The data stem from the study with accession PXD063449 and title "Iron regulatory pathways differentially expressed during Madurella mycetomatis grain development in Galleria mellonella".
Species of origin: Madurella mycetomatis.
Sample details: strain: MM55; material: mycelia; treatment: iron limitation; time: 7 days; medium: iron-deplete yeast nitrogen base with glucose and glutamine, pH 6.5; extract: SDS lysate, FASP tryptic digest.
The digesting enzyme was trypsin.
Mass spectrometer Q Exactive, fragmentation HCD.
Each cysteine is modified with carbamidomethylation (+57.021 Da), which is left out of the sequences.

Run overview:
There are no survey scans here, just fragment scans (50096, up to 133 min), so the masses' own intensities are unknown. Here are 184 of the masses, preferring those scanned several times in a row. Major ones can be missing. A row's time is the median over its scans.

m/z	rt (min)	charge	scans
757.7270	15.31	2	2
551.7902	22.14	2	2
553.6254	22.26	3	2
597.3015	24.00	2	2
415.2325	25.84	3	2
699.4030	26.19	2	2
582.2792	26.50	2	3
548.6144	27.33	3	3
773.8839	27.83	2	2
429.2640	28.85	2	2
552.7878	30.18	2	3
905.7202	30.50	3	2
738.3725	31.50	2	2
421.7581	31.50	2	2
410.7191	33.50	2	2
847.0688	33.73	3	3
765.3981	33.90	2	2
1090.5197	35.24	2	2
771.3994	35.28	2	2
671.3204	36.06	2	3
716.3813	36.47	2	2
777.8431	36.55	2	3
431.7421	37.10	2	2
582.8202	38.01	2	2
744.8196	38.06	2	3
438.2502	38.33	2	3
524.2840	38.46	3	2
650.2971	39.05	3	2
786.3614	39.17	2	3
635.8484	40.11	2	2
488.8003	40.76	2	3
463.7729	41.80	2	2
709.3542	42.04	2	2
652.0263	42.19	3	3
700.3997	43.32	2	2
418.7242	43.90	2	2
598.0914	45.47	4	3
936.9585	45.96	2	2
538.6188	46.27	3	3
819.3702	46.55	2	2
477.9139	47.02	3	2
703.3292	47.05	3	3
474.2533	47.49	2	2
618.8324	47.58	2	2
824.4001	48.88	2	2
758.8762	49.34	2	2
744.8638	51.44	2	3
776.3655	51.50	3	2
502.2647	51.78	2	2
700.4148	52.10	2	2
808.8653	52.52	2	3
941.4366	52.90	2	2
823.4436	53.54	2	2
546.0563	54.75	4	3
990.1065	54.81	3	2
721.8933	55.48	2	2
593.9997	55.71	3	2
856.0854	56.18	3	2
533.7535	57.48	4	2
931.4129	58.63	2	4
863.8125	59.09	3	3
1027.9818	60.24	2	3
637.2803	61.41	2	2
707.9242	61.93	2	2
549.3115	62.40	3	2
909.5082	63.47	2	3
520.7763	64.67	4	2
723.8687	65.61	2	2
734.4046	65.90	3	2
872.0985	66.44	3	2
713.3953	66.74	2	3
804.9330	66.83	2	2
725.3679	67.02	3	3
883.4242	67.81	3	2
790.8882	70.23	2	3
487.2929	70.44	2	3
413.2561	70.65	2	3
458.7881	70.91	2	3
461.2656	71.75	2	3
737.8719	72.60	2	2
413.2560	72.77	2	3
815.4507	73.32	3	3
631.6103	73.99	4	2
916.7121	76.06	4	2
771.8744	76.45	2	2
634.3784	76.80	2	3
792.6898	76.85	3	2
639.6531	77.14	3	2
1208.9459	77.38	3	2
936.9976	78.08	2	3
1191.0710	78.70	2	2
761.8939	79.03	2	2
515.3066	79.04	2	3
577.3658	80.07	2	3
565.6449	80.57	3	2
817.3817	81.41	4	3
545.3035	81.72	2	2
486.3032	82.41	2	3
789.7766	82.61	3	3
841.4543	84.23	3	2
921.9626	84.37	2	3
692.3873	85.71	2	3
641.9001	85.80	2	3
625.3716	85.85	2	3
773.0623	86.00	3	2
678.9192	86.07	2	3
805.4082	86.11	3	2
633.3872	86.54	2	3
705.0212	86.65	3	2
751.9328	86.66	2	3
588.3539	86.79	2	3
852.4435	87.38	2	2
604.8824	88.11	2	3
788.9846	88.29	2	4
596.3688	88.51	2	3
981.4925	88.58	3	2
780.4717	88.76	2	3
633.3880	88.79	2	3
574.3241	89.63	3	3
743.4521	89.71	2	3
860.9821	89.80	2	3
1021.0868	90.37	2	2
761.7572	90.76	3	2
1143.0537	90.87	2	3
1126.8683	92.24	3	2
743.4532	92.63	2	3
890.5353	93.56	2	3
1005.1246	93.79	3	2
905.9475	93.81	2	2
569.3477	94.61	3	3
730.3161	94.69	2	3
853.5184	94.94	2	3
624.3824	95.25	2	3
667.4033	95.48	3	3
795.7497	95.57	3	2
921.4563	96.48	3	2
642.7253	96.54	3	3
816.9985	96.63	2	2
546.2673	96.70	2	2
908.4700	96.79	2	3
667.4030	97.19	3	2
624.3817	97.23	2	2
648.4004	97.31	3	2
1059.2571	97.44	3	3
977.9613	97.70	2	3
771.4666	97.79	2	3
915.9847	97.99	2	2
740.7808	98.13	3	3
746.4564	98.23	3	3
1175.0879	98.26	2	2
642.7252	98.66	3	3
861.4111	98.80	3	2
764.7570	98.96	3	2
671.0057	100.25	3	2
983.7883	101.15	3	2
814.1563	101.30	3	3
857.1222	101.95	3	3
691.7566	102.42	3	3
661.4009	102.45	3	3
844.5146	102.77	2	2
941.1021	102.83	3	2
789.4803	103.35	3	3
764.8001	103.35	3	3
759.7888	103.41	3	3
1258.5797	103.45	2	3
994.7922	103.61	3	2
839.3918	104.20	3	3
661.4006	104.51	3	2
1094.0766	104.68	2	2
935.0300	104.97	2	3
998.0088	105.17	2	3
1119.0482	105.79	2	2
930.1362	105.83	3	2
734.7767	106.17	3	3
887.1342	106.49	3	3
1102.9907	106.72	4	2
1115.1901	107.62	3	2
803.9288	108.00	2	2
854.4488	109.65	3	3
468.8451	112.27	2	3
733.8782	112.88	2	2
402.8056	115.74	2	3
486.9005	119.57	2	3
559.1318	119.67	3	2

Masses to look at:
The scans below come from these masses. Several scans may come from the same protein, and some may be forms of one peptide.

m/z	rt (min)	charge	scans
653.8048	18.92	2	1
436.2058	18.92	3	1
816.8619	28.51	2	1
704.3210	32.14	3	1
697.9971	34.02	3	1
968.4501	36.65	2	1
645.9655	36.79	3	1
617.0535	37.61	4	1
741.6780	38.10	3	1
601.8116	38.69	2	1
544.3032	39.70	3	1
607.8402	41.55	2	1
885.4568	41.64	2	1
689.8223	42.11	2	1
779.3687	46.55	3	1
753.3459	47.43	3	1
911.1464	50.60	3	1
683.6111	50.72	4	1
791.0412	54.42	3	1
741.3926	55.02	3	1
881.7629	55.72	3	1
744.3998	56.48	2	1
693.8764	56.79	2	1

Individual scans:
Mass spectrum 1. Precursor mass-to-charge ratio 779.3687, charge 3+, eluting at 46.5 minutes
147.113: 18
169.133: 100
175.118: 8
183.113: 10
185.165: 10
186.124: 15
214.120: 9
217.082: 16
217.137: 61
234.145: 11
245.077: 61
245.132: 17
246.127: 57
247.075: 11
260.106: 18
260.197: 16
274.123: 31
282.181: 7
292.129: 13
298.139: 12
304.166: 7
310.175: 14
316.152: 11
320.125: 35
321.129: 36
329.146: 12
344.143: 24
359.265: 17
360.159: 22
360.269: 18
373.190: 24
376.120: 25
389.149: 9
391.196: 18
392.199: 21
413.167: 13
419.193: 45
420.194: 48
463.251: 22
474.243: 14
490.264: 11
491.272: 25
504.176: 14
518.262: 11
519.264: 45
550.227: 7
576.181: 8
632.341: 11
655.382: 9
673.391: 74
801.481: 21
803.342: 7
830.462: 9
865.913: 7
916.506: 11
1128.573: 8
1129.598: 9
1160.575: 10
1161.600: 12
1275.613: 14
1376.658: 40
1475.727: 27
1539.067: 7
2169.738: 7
Peptide candidates:
* LMDEVCIVTDEDDKPIGTASK | 99%
Source protein: isopentenyl-diphosphate Delta-isomerase (MMYC01_205914, A0A175W387)
Peak assignments: 147.113 y1, 217.137 a2, 234.145 y2, 245.132 b2, 298.139 int(VTD-H2O), 316.152 int(VTD), 344.143 int(DEV), 360.159 b3, 373.190 int(VCI), 376.120 int(MDE), 389.149 int(EVC), 463.251 y5, 504.176 int(DEVC), 655.382 y7-H2O, 673.391 y7, 801.481 y8, 865.913 y16-H2O²⁺, 916.506 y9, 1160.575 y11, 1275.613 y12, 1376.658 y13, 1475.727 y14

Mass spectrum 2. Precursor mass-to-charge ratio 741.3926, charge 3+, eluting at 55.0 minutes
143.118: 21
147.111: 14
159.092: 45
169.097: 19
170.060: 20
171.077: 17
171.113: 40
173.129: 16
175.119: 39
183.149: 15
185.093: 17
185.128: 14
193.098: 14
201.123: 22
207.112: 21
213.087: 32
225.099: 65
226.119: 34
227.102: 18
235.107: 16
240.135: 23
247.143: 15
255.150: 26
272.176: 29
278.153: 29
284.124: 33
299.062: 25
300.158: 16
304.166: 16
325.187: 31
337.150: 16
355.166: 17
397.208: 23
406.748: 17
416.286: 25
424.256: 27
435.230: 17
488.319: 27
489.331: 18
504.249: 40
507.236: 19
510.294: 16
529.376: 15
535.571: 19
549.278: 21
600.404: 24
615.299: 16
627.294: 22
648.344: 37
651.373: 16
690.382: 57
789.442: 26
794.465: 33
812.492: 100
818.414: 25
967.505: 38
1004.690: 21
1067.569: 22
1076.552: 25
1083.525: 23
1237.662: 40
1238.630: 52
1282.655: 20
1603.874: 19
Peptide candidates:
* SHPLNVSTETGSSLPDAILGVK | 90%
Source protein: isopentenyl-diphosphate Delta-isomerase (MMYC01_205914, A0A175W387)
Peak assignments: 147.111 y1, 225.099 b2, 284.124 int(PDA), 325.187 int(PLN), 397.208 int(LPDA), 406.748 y8²⁺, 416.286 y4, 424.256 int(PLNV), 435.230 b4, 510.294 int(PDAIL), 529.376 y5, 549.278 b5, 600.404 y6, 648.344 b6, 794.465 y8-H2O, 812.492 y8, 818.414 b8-H2O

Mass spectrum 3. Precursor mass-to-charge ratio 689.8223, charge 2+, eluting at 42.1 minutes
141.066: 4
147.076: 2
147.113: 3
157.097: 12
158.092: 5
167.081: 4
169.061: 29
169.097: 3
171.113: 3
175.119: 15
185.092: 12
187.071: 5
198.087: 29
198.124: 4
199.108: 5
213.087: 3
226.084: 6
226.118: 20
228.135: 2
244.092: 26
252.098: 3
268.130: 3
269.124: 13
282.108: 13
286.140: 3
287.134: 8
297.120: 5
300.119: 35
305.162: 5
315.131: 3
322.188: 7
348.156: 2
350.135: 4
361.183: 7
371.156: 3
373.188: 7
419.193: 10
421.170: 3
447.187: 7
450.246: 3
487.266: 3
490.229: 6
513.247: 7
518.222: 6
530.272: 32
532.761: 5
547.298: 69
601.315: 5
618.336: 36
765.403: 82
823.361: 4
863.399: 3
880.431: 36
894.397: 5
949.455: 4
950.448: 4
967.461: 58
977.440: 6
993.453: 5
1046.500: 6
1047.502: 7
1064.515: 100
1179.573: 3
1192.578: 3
Peptide candidates:
* EGGAPSDFAPQFR | 99%
Source protein: Plectin/eS10 N-terminal domain-containing protein (MMYC01_205411, A0A175W290)
Peak assignments: 157.097 int(PS-CO), 158.092 y1-NH3, 167.081 int(PS-H2O), 169.061 b2-H2O, 169.097 int(AP), 175.119 y1, 185.092 int(PS), 187.071 b2, 198.124 int(PQ-CO), 226.084 b3-H2O, 226.118 int(PQ), 244.092 b3, 282.108 int(PSD-H2O), 287.134 a4, 297.120 b4-H2O, 300.119 int(PSD), 305.162 y2-NH3, 315.131 b4, 322.188 y2, 350.135 int(SDF), 371.156 int(APSD), 373.188 int(PQF), 421.170 int(SDFA), 447.187 int(PSDF), 450.246 y3, 518.222 int(PSDFA), 530.272 y4-NH3, 532.761 y9²⁺, 547.298 y4, 601.315 y5-NH3, 618.336 y5, 765.403 y6, 863.399 y7-NH3, 880.431 y7, 949.455 y8-H2O, 967.461 y8, 1046.500 y9-H2O, 1047.502 y9-H2O+i, 1064.515 y9, 1192.578 y11

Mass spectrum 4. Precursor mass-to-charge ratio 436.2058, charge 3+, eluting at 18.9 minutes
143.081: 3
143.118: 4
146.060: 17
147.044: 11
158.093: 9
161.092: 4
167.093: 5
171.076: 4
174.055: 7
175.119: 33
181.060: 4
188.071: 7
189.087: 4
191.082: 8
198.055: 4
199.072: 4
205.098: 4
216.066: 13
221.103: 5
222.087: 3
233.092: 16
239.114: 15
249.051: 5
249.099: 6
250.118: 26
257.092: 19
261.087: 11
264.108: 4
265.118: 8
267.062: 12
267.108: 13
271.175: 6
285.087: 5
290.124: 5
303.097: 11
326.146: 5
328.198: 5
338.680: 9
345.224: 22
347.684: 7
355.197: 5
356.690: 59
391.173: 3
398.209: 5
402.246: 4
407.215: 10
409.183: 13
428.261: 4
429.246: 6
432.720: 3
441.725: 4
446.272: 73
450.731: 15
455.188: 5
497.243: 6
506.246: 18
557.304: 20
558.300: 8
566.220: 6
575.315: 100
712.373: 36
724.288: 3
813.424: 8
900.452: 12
Peptide candidates:
* NYESTHETGIR | 99%
Source protein: Plectin/eS10 N-terminal domain-containing protein (MMYC01_205411, A0A175W290)
Peak assignments: 158.093 y1-NH3, 161.092 int(ST-CO), 171.076 int(ST-H2O), 175.119 y1, 189.087 int(ST), 221.103 int(TH-H2O), 239.114 int(TH), 249.099 int(HE-H2O), 250.118 a2, 261.087 b2-NH3, 267.108 int(HE), 271.175 y2-NH3, 326.146 int(STH), 328.198 y3-NH3, 345.224 y3, 347.684 y6-H2O²⁺, 356.690 y6²⁺, 398.209 y7-H2O²⁺, 407.215 y7²⁺, 428.261 y4-H2O, 429.246 y4-NH3, 441.725 y8-H2O²⁺, 446.272 y4, 450.731 y8²⁺, 455.188 int(ESTH), 506.246 y9-H2O²⁺, 557.304 y5-H2O, 575.315 y5, 712.373 y6, 813.424 y7, 900.452 y8

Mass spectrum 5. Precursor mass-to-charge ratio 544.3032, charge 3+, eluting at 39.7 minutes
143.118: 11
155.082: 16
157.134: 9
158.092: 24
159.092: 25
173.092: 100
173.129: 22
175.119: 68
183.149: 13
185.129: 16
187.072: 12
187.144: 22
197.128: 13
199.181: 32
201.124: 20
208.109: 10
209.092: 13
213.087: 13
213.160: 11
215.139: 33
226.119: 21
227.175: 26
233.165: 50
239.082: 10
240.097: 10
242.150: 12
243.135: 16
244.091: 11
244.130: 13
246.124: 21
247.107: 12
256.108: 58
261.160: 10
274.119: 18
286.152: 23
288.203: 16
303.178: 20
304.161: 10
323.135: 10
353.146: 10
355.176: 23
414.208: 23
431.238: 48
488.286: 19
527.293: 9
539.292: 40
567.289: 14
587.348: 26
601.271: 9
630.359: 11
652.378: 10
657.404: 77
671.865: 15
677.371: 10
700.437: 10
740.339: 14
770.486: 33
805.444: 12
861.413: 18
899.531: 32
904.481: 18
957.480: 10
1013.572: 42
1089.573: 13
Peptide candidates:
* LFNDKNELLLQQR | 99%
Source protein: isopentenyl-diphosphate Delta-isomerase (MMYC01_205914, A0A175W387)
Peak assignments: 158.092 y1-NH3, 175.119 y1, 233.165 a2, 261.160 b2, 286.152 y2-NH3, 303.178 y2, 414.208 y3-NH3, 431.238 y3, 527.293 y4-NH3, 657.404 y5, 770.486 y6, 861.413 b7, 899.531 y7, 957.480 b8-NH3, 1013.572 y8

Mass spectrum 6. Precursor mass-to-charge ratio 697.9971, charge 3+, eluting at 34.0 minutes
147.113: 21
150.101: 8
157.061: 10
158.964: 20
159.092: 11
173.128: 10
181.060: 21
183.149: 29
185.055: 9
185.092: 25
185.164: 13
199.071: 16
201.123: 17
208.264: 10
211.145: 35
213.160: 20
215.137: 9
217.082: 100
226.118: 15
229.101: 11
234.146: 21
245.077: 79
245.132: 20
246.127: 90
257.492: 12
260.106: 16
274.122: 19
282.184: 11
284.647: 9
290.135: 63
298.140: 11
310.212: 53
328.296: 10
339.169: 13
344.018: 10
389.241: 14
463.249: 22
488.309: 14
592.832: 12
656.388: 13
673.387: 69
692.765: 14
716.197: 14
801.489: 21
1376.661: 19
Compared with scan 1, the neutral mass is about 244.11 Da lighter. The peaks in common include that scan's y1, y2, y5, y7, y8 and y13.
Peptide candidates:
* DEVCIVTDEDDKPIGTASK | 90%
Source protein: isopentenyl-diphosphate Delta-isomerase (MMYC01_205914, A0A175W387)
Peak assignments: 147.113 y1, 217.082 a2, 234.146 y2, 245.077 b2, 463.249 y5, 673.387 y7, 801.489 y8, 1376.661 y13

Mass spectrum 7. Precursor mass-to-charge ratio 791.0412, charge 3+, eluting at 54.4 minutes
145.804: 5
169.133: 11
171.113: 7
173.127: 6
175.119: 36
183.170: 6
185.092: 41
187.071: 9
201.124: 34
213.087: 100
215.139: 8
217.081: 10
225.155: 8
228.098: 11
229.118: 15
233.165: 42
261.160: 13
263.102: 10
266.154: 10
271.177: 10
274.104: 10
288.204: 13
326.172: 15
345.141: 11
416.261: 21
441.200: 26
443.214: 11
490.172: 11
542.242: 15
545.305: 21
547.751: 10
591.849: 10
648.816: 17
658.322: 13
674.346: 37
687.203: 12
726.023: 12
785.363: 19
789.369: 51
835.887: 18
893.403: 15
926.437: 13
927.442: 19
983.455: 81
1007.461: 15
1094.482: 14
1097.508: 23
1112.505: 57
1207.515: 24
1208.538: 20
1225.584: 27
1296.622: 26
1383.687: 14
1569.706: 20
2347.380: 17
Peptide candidates:
* LFPDIDTSGEALEGHDEEQIR | 99%
Source protein: isopentenyl-diphosphate Delta-isomerase (MMYC01_205914, A0A175W387)
Peak assignments: 175.119 y1, 185.092 int(PD-CO), 187.071 int(GE), 201.124 int(DI-CO), 213.087 int(PD), 217.081 int(DT), 229.118 int(DI), 233.165 a2, 261.160 b2, 271.177 y2-NH3, 274.104 int(SGE), 288.204 y2, 326.172 int(PDI), 345.141 int(SGEA), 416.261 y3, 441.200 int(PDID), 443.214 int(EALE), 545.305 y4, 547.751 y9-H2O²⁺, 648.816 y11²⁺, 674.346 y5, 785.363 y14²⁺, 789.369 y6, 835.887 y15²⁺, 893.403 y16²⁺, 926.437 y7, 983.455 y8, 1007.461 y18²⁺, 1094.482 y9-H2O, 1112.505 y9, 1208.538 y10-NH3, 1225.584 y10, 1296.622 y11, 1569.706 y14

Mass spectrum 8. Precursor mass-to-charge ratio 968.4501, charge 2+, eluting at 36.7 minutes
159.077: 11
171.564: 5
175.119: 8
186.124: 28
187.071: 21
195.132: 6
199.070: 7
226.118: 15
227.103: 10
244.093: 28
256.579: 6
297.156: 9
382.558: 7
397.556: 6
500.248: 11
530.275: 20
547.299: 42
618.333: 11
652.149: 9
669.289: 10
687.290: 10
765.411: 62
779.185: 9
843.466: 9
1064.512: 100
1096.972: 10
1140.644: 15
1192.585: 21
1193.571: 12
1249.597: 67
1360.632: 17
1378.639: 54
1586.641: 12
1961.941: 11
Against scan 3, the neutral mass is about 557.26 Da heavier. Recurring here: that scan's y1, y4, y5, y6, y9 and y11.
Peptide candidates:
* DAGEGKEGGAPSDFAPQFR | 90%
Source protein: Plectin/eS10 N-terminal domain-containing protein (MMYC01_205411, A0A175W290)
Peak assignments: 159.077 a2, 175.119 y1, 186.124 int(GK), 187.071 b2, 226.118 int(PQ), 244.093 b3, 297.156 int(APQ), 530.275 y4-NH3, 547.299 y4, 618.333 y5, 669.289 b7-H2O, 687.290 b7, 765.411 y6, 1064.512 y9, 1192.585 y11, 1249.597 y12, 1360.632 y13-H2O, 1378.639 y13

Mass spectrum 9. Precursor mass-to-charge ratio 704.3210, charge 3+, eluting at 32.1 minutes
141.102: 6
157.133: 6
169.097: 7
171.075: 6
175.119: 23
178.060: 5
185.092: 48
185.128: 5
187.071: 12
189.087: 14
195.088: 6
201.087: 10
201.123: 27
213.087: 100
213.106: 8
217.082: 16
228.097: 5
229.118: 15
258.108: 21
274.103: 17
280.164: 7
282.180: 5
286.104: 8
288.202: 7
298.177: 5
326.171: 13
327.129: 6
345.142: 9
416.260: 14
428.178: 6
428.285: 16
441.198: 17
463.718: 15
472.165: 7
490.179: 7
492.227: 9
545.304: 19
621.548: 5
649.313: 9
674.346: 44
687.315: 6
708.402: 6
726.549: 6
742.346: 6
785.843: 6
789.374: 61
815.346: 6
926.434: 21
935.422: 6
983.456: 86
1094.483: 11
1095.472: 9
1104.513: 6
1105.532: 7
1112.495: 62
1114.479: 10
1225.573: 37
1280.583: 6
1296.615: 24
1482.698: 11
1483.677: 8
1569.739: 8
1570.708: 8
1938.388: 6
Relative to scan 7, this peptide measures about 260.16 Da lighter. Shared peaks include scan 7's y4, y5, y6, y7, y8, y9, y10 and y11.
Peptide candidates:
* PDIDTSGEALEGHDEEQIR | 99%
Source protein: isopentenyl-diphosphate Delta-isomerase (MMYC01_205914, A0A175W387)
Peak assignments: 157.133 int(AL-CO), 171.075 int(TS-H2O), 175.119 y1, 185.092 a2, 185.128 int(AL), 187.071 int(GE), 189.087 int(TS), 195.088 int(GH), 201.087 int(EA), 201.123 int(DI-CO), 213.087 b2, 217.082 int(DT), 229.118 int(DI), 258.108 int(EQ), 274.103 int(SGE), 288.202 y2, 298.177 a3, 326.171 b3, 345.142 int(SGEA), 416.260 y3, 441.198 b4, 463.718 y7²⁺, 492.227 y8²⁺, 545.304 y4, 674.346 y5, 789.374 y6, 815.346 b8, 926.434 y7, 983.456 y8, 1094.483 y9-H2O, 1095.472 y9-NH3, 1112.495 y9, 1225.573 y10, 1296.615 y11

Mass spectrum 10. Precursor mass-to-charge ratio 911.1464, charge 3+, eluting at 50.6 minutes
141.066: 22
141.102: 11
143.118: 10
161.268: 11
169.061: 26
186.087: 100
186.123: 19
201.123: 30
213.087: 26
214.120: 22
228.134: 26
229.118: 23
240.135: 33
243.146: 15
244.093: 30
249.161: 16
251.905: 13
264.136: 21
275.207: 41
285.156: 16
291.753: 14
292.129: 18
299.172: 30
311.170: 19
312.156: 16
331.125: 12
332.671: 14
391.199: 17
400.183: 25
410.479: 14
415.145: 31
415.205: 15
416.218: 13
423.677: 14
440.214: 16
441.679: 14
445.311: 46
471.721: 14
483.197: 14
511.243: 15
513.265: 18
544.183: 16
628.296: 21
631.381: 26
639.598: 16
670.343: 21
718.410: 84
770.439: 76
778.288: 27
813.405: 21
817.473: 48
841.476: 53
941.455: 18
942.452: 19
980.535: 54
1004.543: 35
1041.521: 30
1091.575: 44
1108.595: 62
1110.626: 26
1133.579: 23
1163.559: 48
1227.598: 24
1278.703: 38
Peptide candidates:
* ANVDLDINKNEVQAVQYVSADGLKK | 99%
Source protein: isopentenyl-diphosphate Delta-isomerase (MMYC01_205914, A0A175W387)
Peak assignments: 169.061 b2-NH3, 186.087 b2, 186.123 int(NV-CO), 201.123 int(DL-CO), 214.120 int(NV), 228.134 int(IN), 229.118 int(DL), 243.146 int(NK), 244.093 int(NE), 275.207 y2, 285.156 b3, 292.129 int(QY), 299.172 int(VQA), 331.125 int(SADG), 391.199 int(VQY), 400.183 b4, 445.311 y4, 513.265 b5, 628.296 b6, 631.381 y6, 718.410 y7, 817.473 y8, 980.535 y9, 1091.575 y10-NH3, 1108.595 y10, 1163.559 b22-H2O²⁺, 1278.703 y12

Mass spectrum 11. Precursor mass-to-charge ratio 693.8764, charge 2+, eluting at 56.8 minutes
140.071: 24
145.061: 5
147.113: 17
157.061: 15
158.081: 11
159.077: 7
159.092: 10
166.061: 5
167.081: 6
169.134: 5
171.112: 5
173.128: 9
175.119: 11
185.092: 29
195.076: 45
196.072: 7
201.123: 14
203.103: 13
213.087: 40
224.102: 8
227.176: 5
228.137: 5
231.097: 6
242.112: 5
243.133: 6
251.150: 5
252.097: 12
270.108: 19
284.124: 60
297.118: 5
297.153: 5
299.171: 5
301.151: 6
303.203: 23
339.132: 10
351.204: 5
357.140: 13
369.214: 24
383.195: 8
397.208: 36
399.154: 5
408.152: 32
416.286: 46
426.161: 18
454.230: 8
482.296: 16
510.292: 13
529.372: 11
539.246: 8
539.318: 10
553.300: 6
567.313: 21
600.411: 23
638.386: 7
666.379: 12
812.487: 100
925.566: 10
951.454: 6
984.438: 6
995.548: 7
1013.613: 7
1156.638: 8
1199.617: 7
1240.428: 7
Relative to scan 2, the neutral mass is about 835.42 Da lighter. The peaks in common include scan 2's y1, y4, y5, y6 and y8.
Peptide candidates:
* ETGSSLPDAILGVK | 99%
Source protein: isopentenyl-diphosphate Delta-isomerase (MMYC01_205914, A0A175W387)
Peak assignments: 147.113 y1, 203.103 a2, 213.087 b2-H2O, 231.097 b2, 270.108 b3-H2O, 284.124 int(PDA), 303.203 y3, 357.140 b4-H2O, 397.208 int(LPDA), 416.286 y4, 510.292 int(PDAIL), 529.372 y5, 567.313 int(PDAILG), 600.411 y6, 812.487 y8, 925.566 y9

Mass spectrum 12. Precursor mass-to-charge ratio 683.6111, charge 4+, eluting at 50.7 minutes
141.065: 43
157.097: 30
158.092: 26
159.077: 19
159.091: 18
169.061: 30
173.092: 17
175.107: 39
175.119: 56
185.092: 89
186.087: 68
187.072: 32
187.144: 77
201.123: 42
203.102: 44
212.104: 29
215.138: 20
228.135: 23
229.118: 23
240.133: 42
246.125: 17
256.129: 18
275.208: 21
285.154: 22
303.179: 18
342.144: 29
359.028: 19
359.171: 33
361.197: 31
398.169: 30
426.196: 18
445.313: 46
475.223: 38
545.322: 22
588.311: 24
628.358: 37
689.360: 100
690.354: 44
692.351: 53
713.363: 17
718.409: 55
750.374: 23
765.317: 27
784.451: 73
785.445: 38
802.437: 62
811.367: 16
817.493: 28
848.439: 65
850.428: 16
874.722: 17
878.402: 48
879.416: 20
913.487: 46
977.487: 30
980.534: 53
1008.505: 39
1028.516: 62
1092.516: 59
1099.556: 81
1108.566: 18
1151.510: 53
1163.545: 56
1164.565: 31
Same neutral mass as scan 10, in a different charge state and at about the same time. The peaks in common include that scan's b2, b3, y2, y4, y7 and y9.
Peptide candidates:
* ANVDLDINKNEVQAVQYVSADGLKK | 90%
Source protein: isopentenyl-diphosphate Delta-isomerase (MMYC01_205914, A0A175W387)
Peak assignments: 158.092 a2, 169.061 b2-NH3, 186.087 b2, 275.208 y2, 285.154 b3, 445.313 y4, 718.409 y7, 817.493 y8, 980.534 y9

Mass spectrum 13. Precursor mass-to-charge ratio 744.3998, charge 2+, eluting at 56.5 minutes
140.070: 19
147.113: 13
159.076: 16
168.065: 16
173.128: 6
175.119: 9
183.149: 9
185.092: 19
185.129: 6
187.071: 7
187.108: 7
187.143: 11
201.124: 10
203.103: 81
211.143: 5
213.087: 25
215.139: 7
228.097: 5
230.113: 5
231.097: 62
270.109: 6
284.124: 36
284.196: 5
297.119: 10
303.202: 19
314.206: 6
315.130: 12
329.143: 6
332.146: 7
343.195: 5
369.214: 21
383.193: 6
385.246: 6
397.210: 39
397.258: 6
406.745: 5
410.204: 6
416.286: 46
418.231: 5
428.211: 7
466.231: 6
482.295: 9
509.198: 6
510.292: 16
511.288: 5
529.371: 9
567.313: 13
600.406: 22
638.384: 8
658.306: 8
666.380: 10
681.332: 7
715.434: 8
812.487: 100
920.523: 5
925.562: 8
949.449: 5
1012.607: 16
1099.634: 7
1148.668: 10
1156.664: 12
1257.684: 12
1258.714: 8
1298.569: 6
Relative to scan 11, the neutral mass is about 101.05 Da heavier. Recurring here: that scan's y1, y3, y4, y5, y6, y8 and y9. Shifted by that mass: that scan's b2 to 332.146 (b3 here).
Peptide candidates:
* TETGSSLPDAILGVK | 99%
Source protein: isopentenyl-diphosphate Delta-isomerase (MMYC01_205914, A0A175W387)
Peak assignments: 147.113 y1, 159.076 int(TG), 173.128 int(SL-CO), 183.149 int(LP-CO), 185.129 int(AI), 187.071 int(DA), 201.124 int(SL), 203.103 a2, 211.143 int(LP), 213.087 b2-H2O, 231.097 b2, 284.124 int(PDA), 284.196 int(ILG), 303.202 y3, 332.146 b3, 397.210 int(LPDA), 406.745 y8²⁺, 416.286 y4, 510.292 int(PDAIL), 529.371 y5, 567.313 int(PDAILG), 600.406 y6, 658.306 b7-H2O, 715.434 y7, 812.487 y8, 925.562 y9, 1012.607 y10, 1099.634 y11, 1156.664 y12, 1257.684 y13

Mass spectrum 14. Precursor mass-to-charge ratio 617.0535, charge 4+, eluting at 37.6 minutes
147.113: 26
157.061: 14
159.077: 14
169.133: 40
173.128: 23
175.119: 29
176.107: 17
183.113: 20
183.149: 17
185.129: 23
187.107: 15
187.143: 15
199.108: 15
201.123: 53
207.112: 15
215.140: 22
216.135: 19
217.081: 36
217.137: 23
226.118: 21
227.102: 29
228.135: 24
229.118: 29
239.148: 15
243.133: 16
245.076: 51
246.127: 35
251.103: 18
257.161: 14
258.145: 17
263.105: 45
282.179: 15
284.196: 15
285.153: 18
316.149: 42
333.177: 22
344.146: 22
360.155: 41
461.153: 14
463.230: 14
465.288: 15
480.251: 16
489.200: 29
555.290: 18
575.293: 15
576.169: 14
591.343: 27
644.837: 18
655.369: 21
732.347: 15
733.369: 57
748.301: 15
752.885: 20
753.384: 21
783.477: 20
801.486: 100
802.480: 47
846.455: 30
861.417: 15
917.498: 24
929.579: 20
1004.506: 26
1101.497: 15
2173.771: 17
Peptide candidates:
* LMDEVCIVTDEDDKPIGTASKK via the M+1 peak | 90%
Source protein: isopentenyl-diphosphate Delta-isomerase (MMYC01_205914, A0A175W387)
Peak assignments: 147.113 y1, 217.137 a2, 316.149 int(VTD), 344.146 int(DEV), 360.155 b3, 461.153 int(TDED), 465.288 y9²⁺, 489.200 b4, 591.343 y6, 644.837 y12²⁺, 748.301 b6, 752.885 y14²⁺, 753.384 y14²⁺+i, 783.477 y8-H2O, 801.486 y8, 929.579 y9

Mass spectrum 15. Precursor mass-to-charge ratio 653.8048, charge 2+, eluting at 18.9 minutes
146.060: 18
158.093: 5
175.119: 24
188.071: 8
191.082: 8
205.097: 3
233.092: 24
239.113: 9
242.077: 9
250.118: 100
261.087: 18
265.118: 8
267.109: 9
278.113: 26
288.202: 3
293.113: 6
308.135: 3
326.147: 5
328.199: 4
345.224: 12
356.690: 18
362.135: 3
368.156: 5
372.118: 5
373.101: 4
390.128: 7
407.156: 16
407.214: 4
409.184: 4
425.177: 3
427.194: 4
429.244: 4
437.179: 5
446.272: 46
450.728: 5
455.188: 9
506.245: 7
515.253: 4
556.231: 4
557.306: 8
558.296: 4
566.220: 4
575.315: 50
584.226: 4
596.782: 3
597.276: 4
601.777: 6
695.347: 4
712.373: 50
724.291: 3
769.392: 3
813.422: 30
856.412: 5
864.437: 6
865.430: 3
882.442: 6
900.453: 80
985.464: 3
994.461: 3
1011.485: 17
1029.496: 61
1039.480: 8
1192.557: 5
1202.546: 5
The same neutral mass as scan 4, at another charge and at about the same time. The peaks in common include scan 4's y4, y5, y6, y6²⁺, y7, y7²⁺, y8 and y8²⁺.
Peptide candidates:
* NYESTHETGIR | 99%
Source protein: Plectin/eS10 N-terminal domain-containing protein (MMYC01_205411, A0A175W290)
Peak assignments: 158.093 y1-NH3, 175.119 y1, 239.113 int(TH), 250.118 a2, 261.087 b2-NH3, 265.118 int(YE-CO), 267.109 int(HE), 278.113 b2, 288.202 y2, 293.113 int(YE), 308.135 int(STH-H2O), 326.147 int(STH), 328.199 y3-NH3, 345.224 y3, 356.690 y6²⁺, 368.156 int(THE), 390.128 b3-NH3, 407.156 b3, 407.214 y7²⁺, 425.177 int(HETG), 429.244 y4-NH3, 446.272 y4, 450.728 y8²⁺, 455.188 int(ESTH), 506.245 y9-H2O²⁺, 515.253 y9²⁺, 557.306 y5-H2O, 575.315 y5, 596.782 y10²⁺, 695.347 y6-NH3, 712.373 y6, 813.422 y7, 882.442 y8-H2O, 900.453 y8, 1011.485 y9-H2O, 1029.496 y9, 1192.557 y10

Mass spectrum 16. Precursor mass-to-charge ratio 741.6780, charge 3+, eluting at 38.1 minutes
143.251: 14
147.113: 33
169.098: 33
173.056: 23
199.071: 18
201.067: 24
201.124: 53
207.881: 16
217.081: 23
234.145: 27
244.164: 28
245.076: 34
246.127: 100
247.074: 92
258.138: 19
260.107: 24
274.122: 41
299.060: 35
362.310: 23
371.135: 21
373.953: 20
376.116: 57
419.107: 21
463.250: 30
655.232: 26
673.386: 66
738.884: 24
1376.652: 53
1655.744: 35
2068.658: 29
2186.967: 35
Against scan 1, the neutral mass is about 113.07 Da lighter. The peaks in common include scan 1's y1, y2, y5, y7 and y13.
Peptide candidates:
* MDEVCIVTDEDDKPIGTASK | 90%
Source protein: isopentenyl-diphosphate Delta-isomerase (MMYC01_205914, A0A175W387)
Peak assignments: 147.113 y1, 234.145 y2, 247.074 b2, 376.116 b3, 463.250 y5, 673.386 y7, 1376.652 y13

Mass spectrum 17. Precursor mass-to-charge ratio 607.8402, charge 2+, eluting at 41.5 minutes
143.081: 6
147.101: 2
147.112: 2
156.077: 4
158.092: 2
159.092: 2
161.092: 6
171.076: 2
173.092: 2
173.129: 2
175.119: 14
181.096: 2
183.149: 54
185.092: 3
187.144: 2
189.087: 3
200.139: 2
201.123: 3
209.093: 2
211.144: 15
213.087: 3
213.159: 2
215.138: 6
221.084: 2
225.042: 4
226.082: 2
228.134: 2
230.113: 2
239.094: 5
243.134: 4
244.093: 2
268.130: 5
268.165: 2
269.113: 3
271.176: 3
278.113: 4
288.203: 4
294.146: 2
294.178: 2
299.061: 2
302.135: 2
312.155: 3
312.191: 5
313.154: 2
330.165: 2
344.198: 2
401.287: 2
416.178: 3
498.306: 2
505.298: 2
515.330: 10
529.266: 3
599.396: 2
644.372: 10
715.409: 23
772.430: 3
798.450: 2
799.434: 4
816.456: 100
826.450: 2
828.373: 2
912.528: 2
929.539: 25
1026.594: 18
Peptide candidates:
* STPITAENILR | 99%
Source protein: isopentenyl-diphosphate Delta-isomerase (MMYC01_205914, A0A175W387)
Peak assignments: 158.092 y1-NH3, 161.092 a2, 171.076 b2-H2O, 173.092 int(TA), 175.119 y1, 183.149 int(PI-CO), 187.144 int(IT-CO), 189.087 b2, 200.139 int(NI-CO), 211.144 int(PI), 215.138 int(IT), 226.082 int(EN-H2O), 228.134 int(NI), 244.093 int(EN), 268.130 b3-H2O, 271.176 y2-NH3, 288.203 y2, 294.178 int(TPI-H2O), 302.135 int(TAE), 312.191 int(TPI), 401.287 y3, 416.178 int(TAEN), 498.306 y4-NH3, 515.330 y4, 644.372 y5, 715.409 y6, 798.450 y7-H2O, 799.434 y7-NH3, 816.456 y7, 929.539 y8, 1026.594 y9

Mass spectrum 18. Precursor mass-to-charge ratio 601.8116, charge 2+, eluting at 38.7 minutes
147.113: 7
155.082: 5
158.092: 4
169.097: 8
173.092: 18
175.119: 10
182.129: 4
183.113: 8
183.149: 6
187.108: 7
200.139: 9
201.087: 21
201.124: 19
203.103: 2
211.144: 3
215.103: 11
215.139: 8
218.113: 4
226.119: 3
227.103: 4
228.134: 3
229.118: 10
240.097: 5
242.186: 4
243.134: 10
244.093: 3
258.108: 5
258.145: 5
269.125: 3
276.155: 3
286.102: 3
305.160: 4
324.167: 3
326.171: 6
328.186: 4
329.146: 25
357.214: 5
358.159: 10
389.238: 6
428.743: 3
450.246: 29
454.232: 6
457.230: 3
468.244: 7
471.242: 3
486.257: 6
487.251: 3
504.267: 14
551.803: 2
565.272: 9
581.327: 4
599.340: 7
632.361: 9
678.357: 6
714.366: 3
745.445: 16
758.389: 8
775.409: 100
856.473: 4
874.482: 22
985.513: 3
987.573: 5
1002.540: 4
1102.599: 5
Peptide candidates:
* AEQVPLDQFR | 99%
Source protein: isopentenyl-diphosphate Delta-isomerase (MMYC01_205914, A0A175W387)
Peak assignments: 158.092 y1-NH3, 173.092 a2, 175.119 y1, 183.149 int(PL-CO), 200.139 int(QV-CO), 201.087 b2, 201.124 int(LD-CO), 211.144 int(PL), 228.134 int(QV), 229.118 int(LD), 240.097 int(EQ-H2O), 244.093 int(DQ), 258.108 int(EQ), 305.160 y2-NH3, 326.171 int(PLD), 329.146 b3, 450.246 y3, 454.232 int(EQVP), 565.272 y4, 678.357 y5, 758.389 y6-NH3, 775.409 y6, 856.473 y7-H2O, 874.482 y7, 985.513 y8-NH3, 1002.540 y8

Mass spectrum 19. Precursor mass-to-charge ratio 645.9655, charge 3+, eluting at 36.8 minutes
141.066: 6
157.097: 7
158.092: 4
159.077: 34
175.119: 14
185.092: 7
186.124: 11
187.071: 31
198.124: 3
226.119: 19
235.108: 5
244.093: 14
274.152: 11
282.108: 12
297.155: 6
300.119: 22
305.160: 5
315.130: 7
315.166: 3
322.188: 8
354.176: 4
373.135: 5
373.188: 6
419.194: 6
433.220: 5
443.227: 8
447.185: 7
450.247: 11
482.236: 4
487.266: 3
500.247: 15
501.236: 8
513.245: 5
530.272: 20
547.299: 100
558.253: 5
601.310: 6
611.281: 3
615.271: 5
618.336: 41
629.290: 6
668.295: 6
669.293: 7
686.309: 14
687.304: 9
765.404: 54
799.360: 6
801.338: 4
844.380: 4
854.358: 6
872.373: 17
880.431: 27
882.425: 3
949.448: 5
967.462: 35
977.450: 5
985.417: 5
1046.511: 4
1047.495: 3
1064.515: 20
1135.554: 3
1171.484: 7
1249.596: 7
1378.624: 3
Same neutral mass as scan 8, at another charge and at about the same time. Shared peaks include scan 8's b2, b3, y1, y4, y5, y6, y9 and y12.
Peptide candidates:
* DAGEGKEGGAPSDFAPQFR | 99%
Source protein: Plectin/eS10 N-terminal domain-containing protein (MMYC01_205411, A0A175W290)
Peak assignments: 157.097 int(PS-CO), 158.092 y1-NH3, 159.077 a2, 175.119 y1, 185.092 int(PS), 186.124 int(GK), 187.071 b2, 198.124 int(PQ-CO), 226.119 int(PQ), 244.093 b3, 274.152 y4²⁺, 282.108 int(PSD-H2O), 297.155 int(APQ), 300.119 int(PSD), 305.160 y2-NH3, 315.130 int(AGEG), 315.166 int(EGK), 322.188 y2, 373.135 b4, 373.188 int(PQF), 433.220 y3-NH3, 447.185 int(PSDF), 450.247 y3, 530.272 y4-NH3, 547.299 y4, 558.253 b6, 601.310 y5-NH3, 618.336 y5, 765.404 y6, 801.338 b9, 844.380 a10, 854.358 b10-H2O, 872.373 b10, 880.431 y7, 949.448 y8-H2O, 967.462 y8, 1046.511 y9-H2O, 1047.495 y9-NH3, 1064.515 y9, 1135.554 y10, 1171.484 b13, 1249.596 y12

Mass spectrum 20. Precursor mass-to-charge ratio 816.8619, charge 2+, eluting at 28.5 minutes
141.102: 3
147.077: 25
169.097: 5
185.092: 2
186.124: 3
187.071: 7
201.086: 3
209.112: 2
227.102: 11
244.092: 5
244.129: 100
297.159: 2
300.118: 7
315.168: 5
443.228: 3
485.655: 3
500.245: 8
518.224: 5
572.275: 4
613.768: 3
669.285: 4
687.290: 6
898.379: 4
Relative to scan 19, this peptide measures about 303.17 Da lighter. Shared peaks include scan 19's b2 and b3. Shifted by that mass: scan 19's y3 to 147.077 (y1 here), y4 to 244.129 (y2 here), y5 to 315.168 (y3 here).
Peptide candidates:
* DAGEGKEGGAPSDFAPQ | 90%
Source protein: Plectin/eS10 N-terminal domain-containing protein (MMYC01_205411, A0A175W290)
Peak assignments: 141.102 int(AP-CO), 147.077 y1, 169.097 int(AP), 185.092 int(PS), 186.124 int(GK), 187.071 b2, 227.102 y2-NH3, 244.092 b3, 244.129 y2, 300.118 int(PSD), 315.168 y3, 518.224 int(PSDFA), 669.285 b7-H2O, 687.290 b7

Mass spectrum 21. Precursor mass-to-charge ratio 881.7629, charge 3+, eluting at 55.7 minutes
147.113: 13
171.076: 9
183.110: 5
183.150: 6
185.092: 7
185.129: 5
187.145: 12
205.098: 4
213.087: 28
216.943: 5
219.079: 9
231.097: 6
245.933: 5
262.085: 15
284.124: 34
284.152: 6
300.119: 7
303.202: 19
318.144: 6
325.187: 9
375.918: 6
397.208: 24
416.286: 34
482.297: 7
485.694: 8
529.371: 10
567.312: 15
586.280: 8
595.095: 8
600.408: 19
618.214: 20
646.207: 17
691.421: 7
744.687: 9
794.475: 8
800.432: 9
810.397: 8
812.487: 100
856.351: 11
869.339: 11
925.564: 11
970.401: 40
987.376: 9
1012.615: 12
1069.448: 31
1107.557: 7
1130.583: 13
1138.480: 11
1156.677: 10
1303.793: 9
Against scan 2, the neutral mass is about 421.11 Da heavier. Shared peaks include scan 2's y1, y4, y5, y6 and y8. Shifted by that mass: scan 2's b2 to 646.207 (b5 here), b4 to 856.351 (b7 here), b6 to 1069.448 (b9 here).
Peptide candidates:
* TCCSHPLNVSTETGSSLPDAILGVK | 99%
Source protein: isopentenyl-diphosphate Delta-isomerase (MMYC01_205914, A0A175W387)
Peak assignments: 147.113 y1, 185.092 int(PD-CO), 185.129 int(AI), 213.087 int(PD), 231.097 int(TE), 262.085 b2, 284.124 int(PDA), 303.202 y3, 325.187 int(PLN), 397.208 int(LPDA), 416.286 y4, 485.694 b8²⁺, 529.371 y5, 567.312 int(PDAILG), 600.408 y6, 618.214 a5, 646.207 b5, 794.475 y8-H2O, 812.487 y8, 856.351 b7, 925.564 y9, 1069.448 b9, 1138.480 b10-H2O

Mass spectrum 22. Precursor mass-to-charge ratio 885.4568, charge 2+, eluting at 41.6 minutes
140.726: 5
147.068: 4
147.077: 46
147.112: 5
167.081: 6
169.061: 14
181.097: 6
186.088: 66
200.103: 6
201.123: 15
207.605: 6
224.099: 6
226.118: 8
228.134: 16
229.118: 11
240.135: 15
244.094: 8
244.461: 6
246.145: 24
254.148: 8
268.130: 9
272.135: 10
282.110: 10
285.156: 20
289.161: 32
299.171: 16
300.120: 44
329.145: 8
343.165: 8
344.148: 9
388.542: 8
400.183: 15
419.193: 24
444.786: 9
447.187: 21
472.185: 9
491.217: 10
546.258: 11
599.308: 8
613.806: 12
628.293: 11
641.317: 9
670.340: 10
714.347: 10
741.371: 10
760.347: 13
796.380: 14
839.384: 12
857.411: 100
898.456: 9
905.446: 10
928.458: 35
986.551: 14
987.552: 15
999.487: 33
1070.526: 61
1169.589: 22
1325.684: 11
Relative to scan 10, the neutral mass is about 961.52 Da lighter. The peaks in common include scan 10's b2, b3, b4 and b6. Shifted by that mass: that scan's y10 to 147.077 (y1 here).
Peptide candidates:
* ANVDLDINKNEVQAVQ | 99%
Source protein: isopentenyl-diphosphate Delta-isomerase (MMYC01_205914, A0A175W387)
Peak assignments: 147.077 y1, 169.061 b2-NH3, 186.088 b2, 228.134 y2-H2O, 229.118 y2-NH3, 246.145 y2, 268.130 b3-NH3, 285.156 b3, 299.171 y3-H2O, 329.145 int(NVD), 344.148 int(DLD), 400.183 b4, 613.806 b11²⁺, 628.293 b6, 741.371 b7, 898.456 y8-NH3

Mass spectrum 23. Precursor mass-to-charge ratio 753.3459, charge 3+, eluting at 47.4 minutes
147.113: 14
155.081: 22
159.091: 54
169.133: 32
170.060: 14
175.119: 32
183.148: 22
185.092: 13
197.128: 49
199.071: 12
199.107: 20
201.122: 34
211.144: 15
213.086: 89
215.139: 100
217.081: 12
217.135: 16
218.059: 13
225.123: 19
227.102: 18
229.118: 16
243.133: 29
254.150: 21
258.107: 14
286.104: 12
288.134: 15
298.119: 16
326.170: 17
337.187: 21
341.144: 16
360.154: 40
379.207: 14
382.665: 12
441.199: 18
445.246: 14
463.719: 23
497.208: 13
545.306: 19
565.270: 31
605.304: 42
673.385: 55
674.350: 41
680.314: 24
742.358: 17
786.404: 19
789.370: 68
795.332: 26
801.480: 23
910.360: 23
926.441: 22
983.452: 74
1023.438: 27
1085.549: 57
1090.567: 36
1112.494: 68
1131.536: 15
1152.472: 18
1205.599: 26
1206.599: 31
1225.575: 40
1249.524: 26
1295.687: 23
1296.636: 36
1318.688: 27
Against scan 7, this peptide measures about 113.09 Da lighter. The peaks in common include that scan's y4, y5, y6, y7, y8, y9, y10 and y11.
Peptide candidates:
* FPDIDTSGEALEGHDEEQIR | 99%
Source protein: isopentenyl-diphosphate Delta-isomerase (MMYC01_205914, A0A175W387)
Peak assignments: 175.119 y1, 217.135 a2, 258.107 int(GEA), 326.170 int(PDI), 360.154 b3, 441.199 int(PDID), 463.719 y7²⁺, 545.306 y4, 674.350 y5, 789.370 y6, 926.441 y7, 983.452 y8, 1112.494 y9, 1225.575 y10, 1296.636 y11

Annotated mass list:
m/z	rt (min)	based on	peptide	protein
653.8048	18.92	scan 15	NYESTHETGIR	Plectin/eS10 N-terminal domain-containing protein (A0A175W290)
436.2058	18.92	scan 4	NYESTHETGIR	Plectin/eS10 N-terminal domain-containing protein (A0A175W290)
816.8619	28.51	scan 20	DAGEGKEGGAPSDFAPQ	Plectin/eS10 N-terminal domain-containing protein (A0A175W290)
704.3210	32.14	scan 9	PDIDTSGEALEGHDEEQIR	isopentenyl-diphosphate Delta-isomerase (A0A175W387)
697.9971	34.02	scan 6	DEVCIVTDEDDKPIGTASK	isopentenyl-diphosphate Delta-isomerase (A0A175W387)
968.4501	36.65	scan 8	DAGEGKEGGAPSDFAPQFR	Plectin/eS10 N-terminal domain-containing protein (A0A175W290)
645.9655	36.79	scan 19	DAGEGKEGGAPSDFAPQFR	Plectin/eS10 N-terminal domain-containing protein (A0A175W290)
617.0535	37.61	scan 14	LMDEVCIVTDEDDKPIGTASKK via the M+1 peak	isopentenyl-diphosphate Delta-isomerase (A0A175W387)
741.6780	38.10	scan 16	MDEVCIVTDEDDKPIGTASK	isopentenyl-diphosphate Delta-isomerase (A0A175W387)
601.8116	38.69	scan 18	AEQVPLDQFR	isopentenyl-diphosphate Delta-isomerase (A0A175W387)
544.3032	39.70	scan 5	LFNDKNELLLQQR	isopentenyl-diphosphate Delta-isomerase (A0A175W387)
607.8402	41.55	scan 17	STPITAENILR	isopentenyl-diphosphate Delta-isomerase (A0A175W387)
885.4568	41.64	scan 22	ANVDLDINKNEVQAVQ	isopentenyl-diphosphate Delta-isomerase (A0A175W387)
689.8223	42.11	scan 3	EGGAPSDFAPQFR	Plectin/eS10 N-terminal domain-containing protein (A0A175W290)
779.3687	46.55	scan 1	LMDEVCIVTDEDDKPIGTASK	isopentenyl-diphosphate Delta-isomerase (A0A175W387)
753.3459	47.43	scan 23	FPDIDTSGEALEGHDEEQIR	isopentenyl-diphosphate Delta-isomerase (A0A175W387)
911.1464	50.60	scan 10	ANVDLDINKNEVQAVQYVSADGLKK	isopentenyl-diphosphate Delta-isomerase (A0A175W387)
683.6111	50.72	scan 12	ANVDLDINKNEVQAVQYVSADGLKK	isopentenyl-diphosphate Delta-isomerase (A0A175W387)
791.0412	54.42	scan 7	LFPDIDTSGEALEGHDEEQIR	isopentenyl-diphosphate Delta-isomerase (A0A175W387)
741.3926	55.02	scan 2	SHPLNVSTETGSSLPDAILGVK	isopentenyl-diphosphate Delta-isomerase (A0A175W387)
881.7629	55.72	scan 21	TCCSHPLNVSTETGSSLPDAILGVK	isopentenyl-diphosphate Delta-isomerase (A0A175W387)
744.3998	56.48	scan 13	TETGSSLPDAILGVK	isopentenyl-diphosphate Delta-isomerase (A0A175W387)
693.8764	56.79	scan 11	ETGSSLPDAILGVK	isopentenyl-diphosphate Delta-isomerase (A0A175W387)

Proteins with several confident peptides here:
- Scans 1, 2, 5, 6, 7, 9, 10, 11, 12, 13, 14, 16, 17, 18, 21, 22 and 23: 16 peptides of isopentenyl-diphosphate Delta-isomerase (MMYC01_205914, A0A175W387). These scans cover residues 10-63, 84-96, 110-134, 149-158 and 186-210 of its 255 residues.
- Scans 3, 4, 8, 15, 19 and 20: 4 peptides of Plectin/eS10 N-terminal domain-containing protein (MMYC01_205411, A0A175W290). These scans cover residues 26-36 and 131-149 of its 192 residues.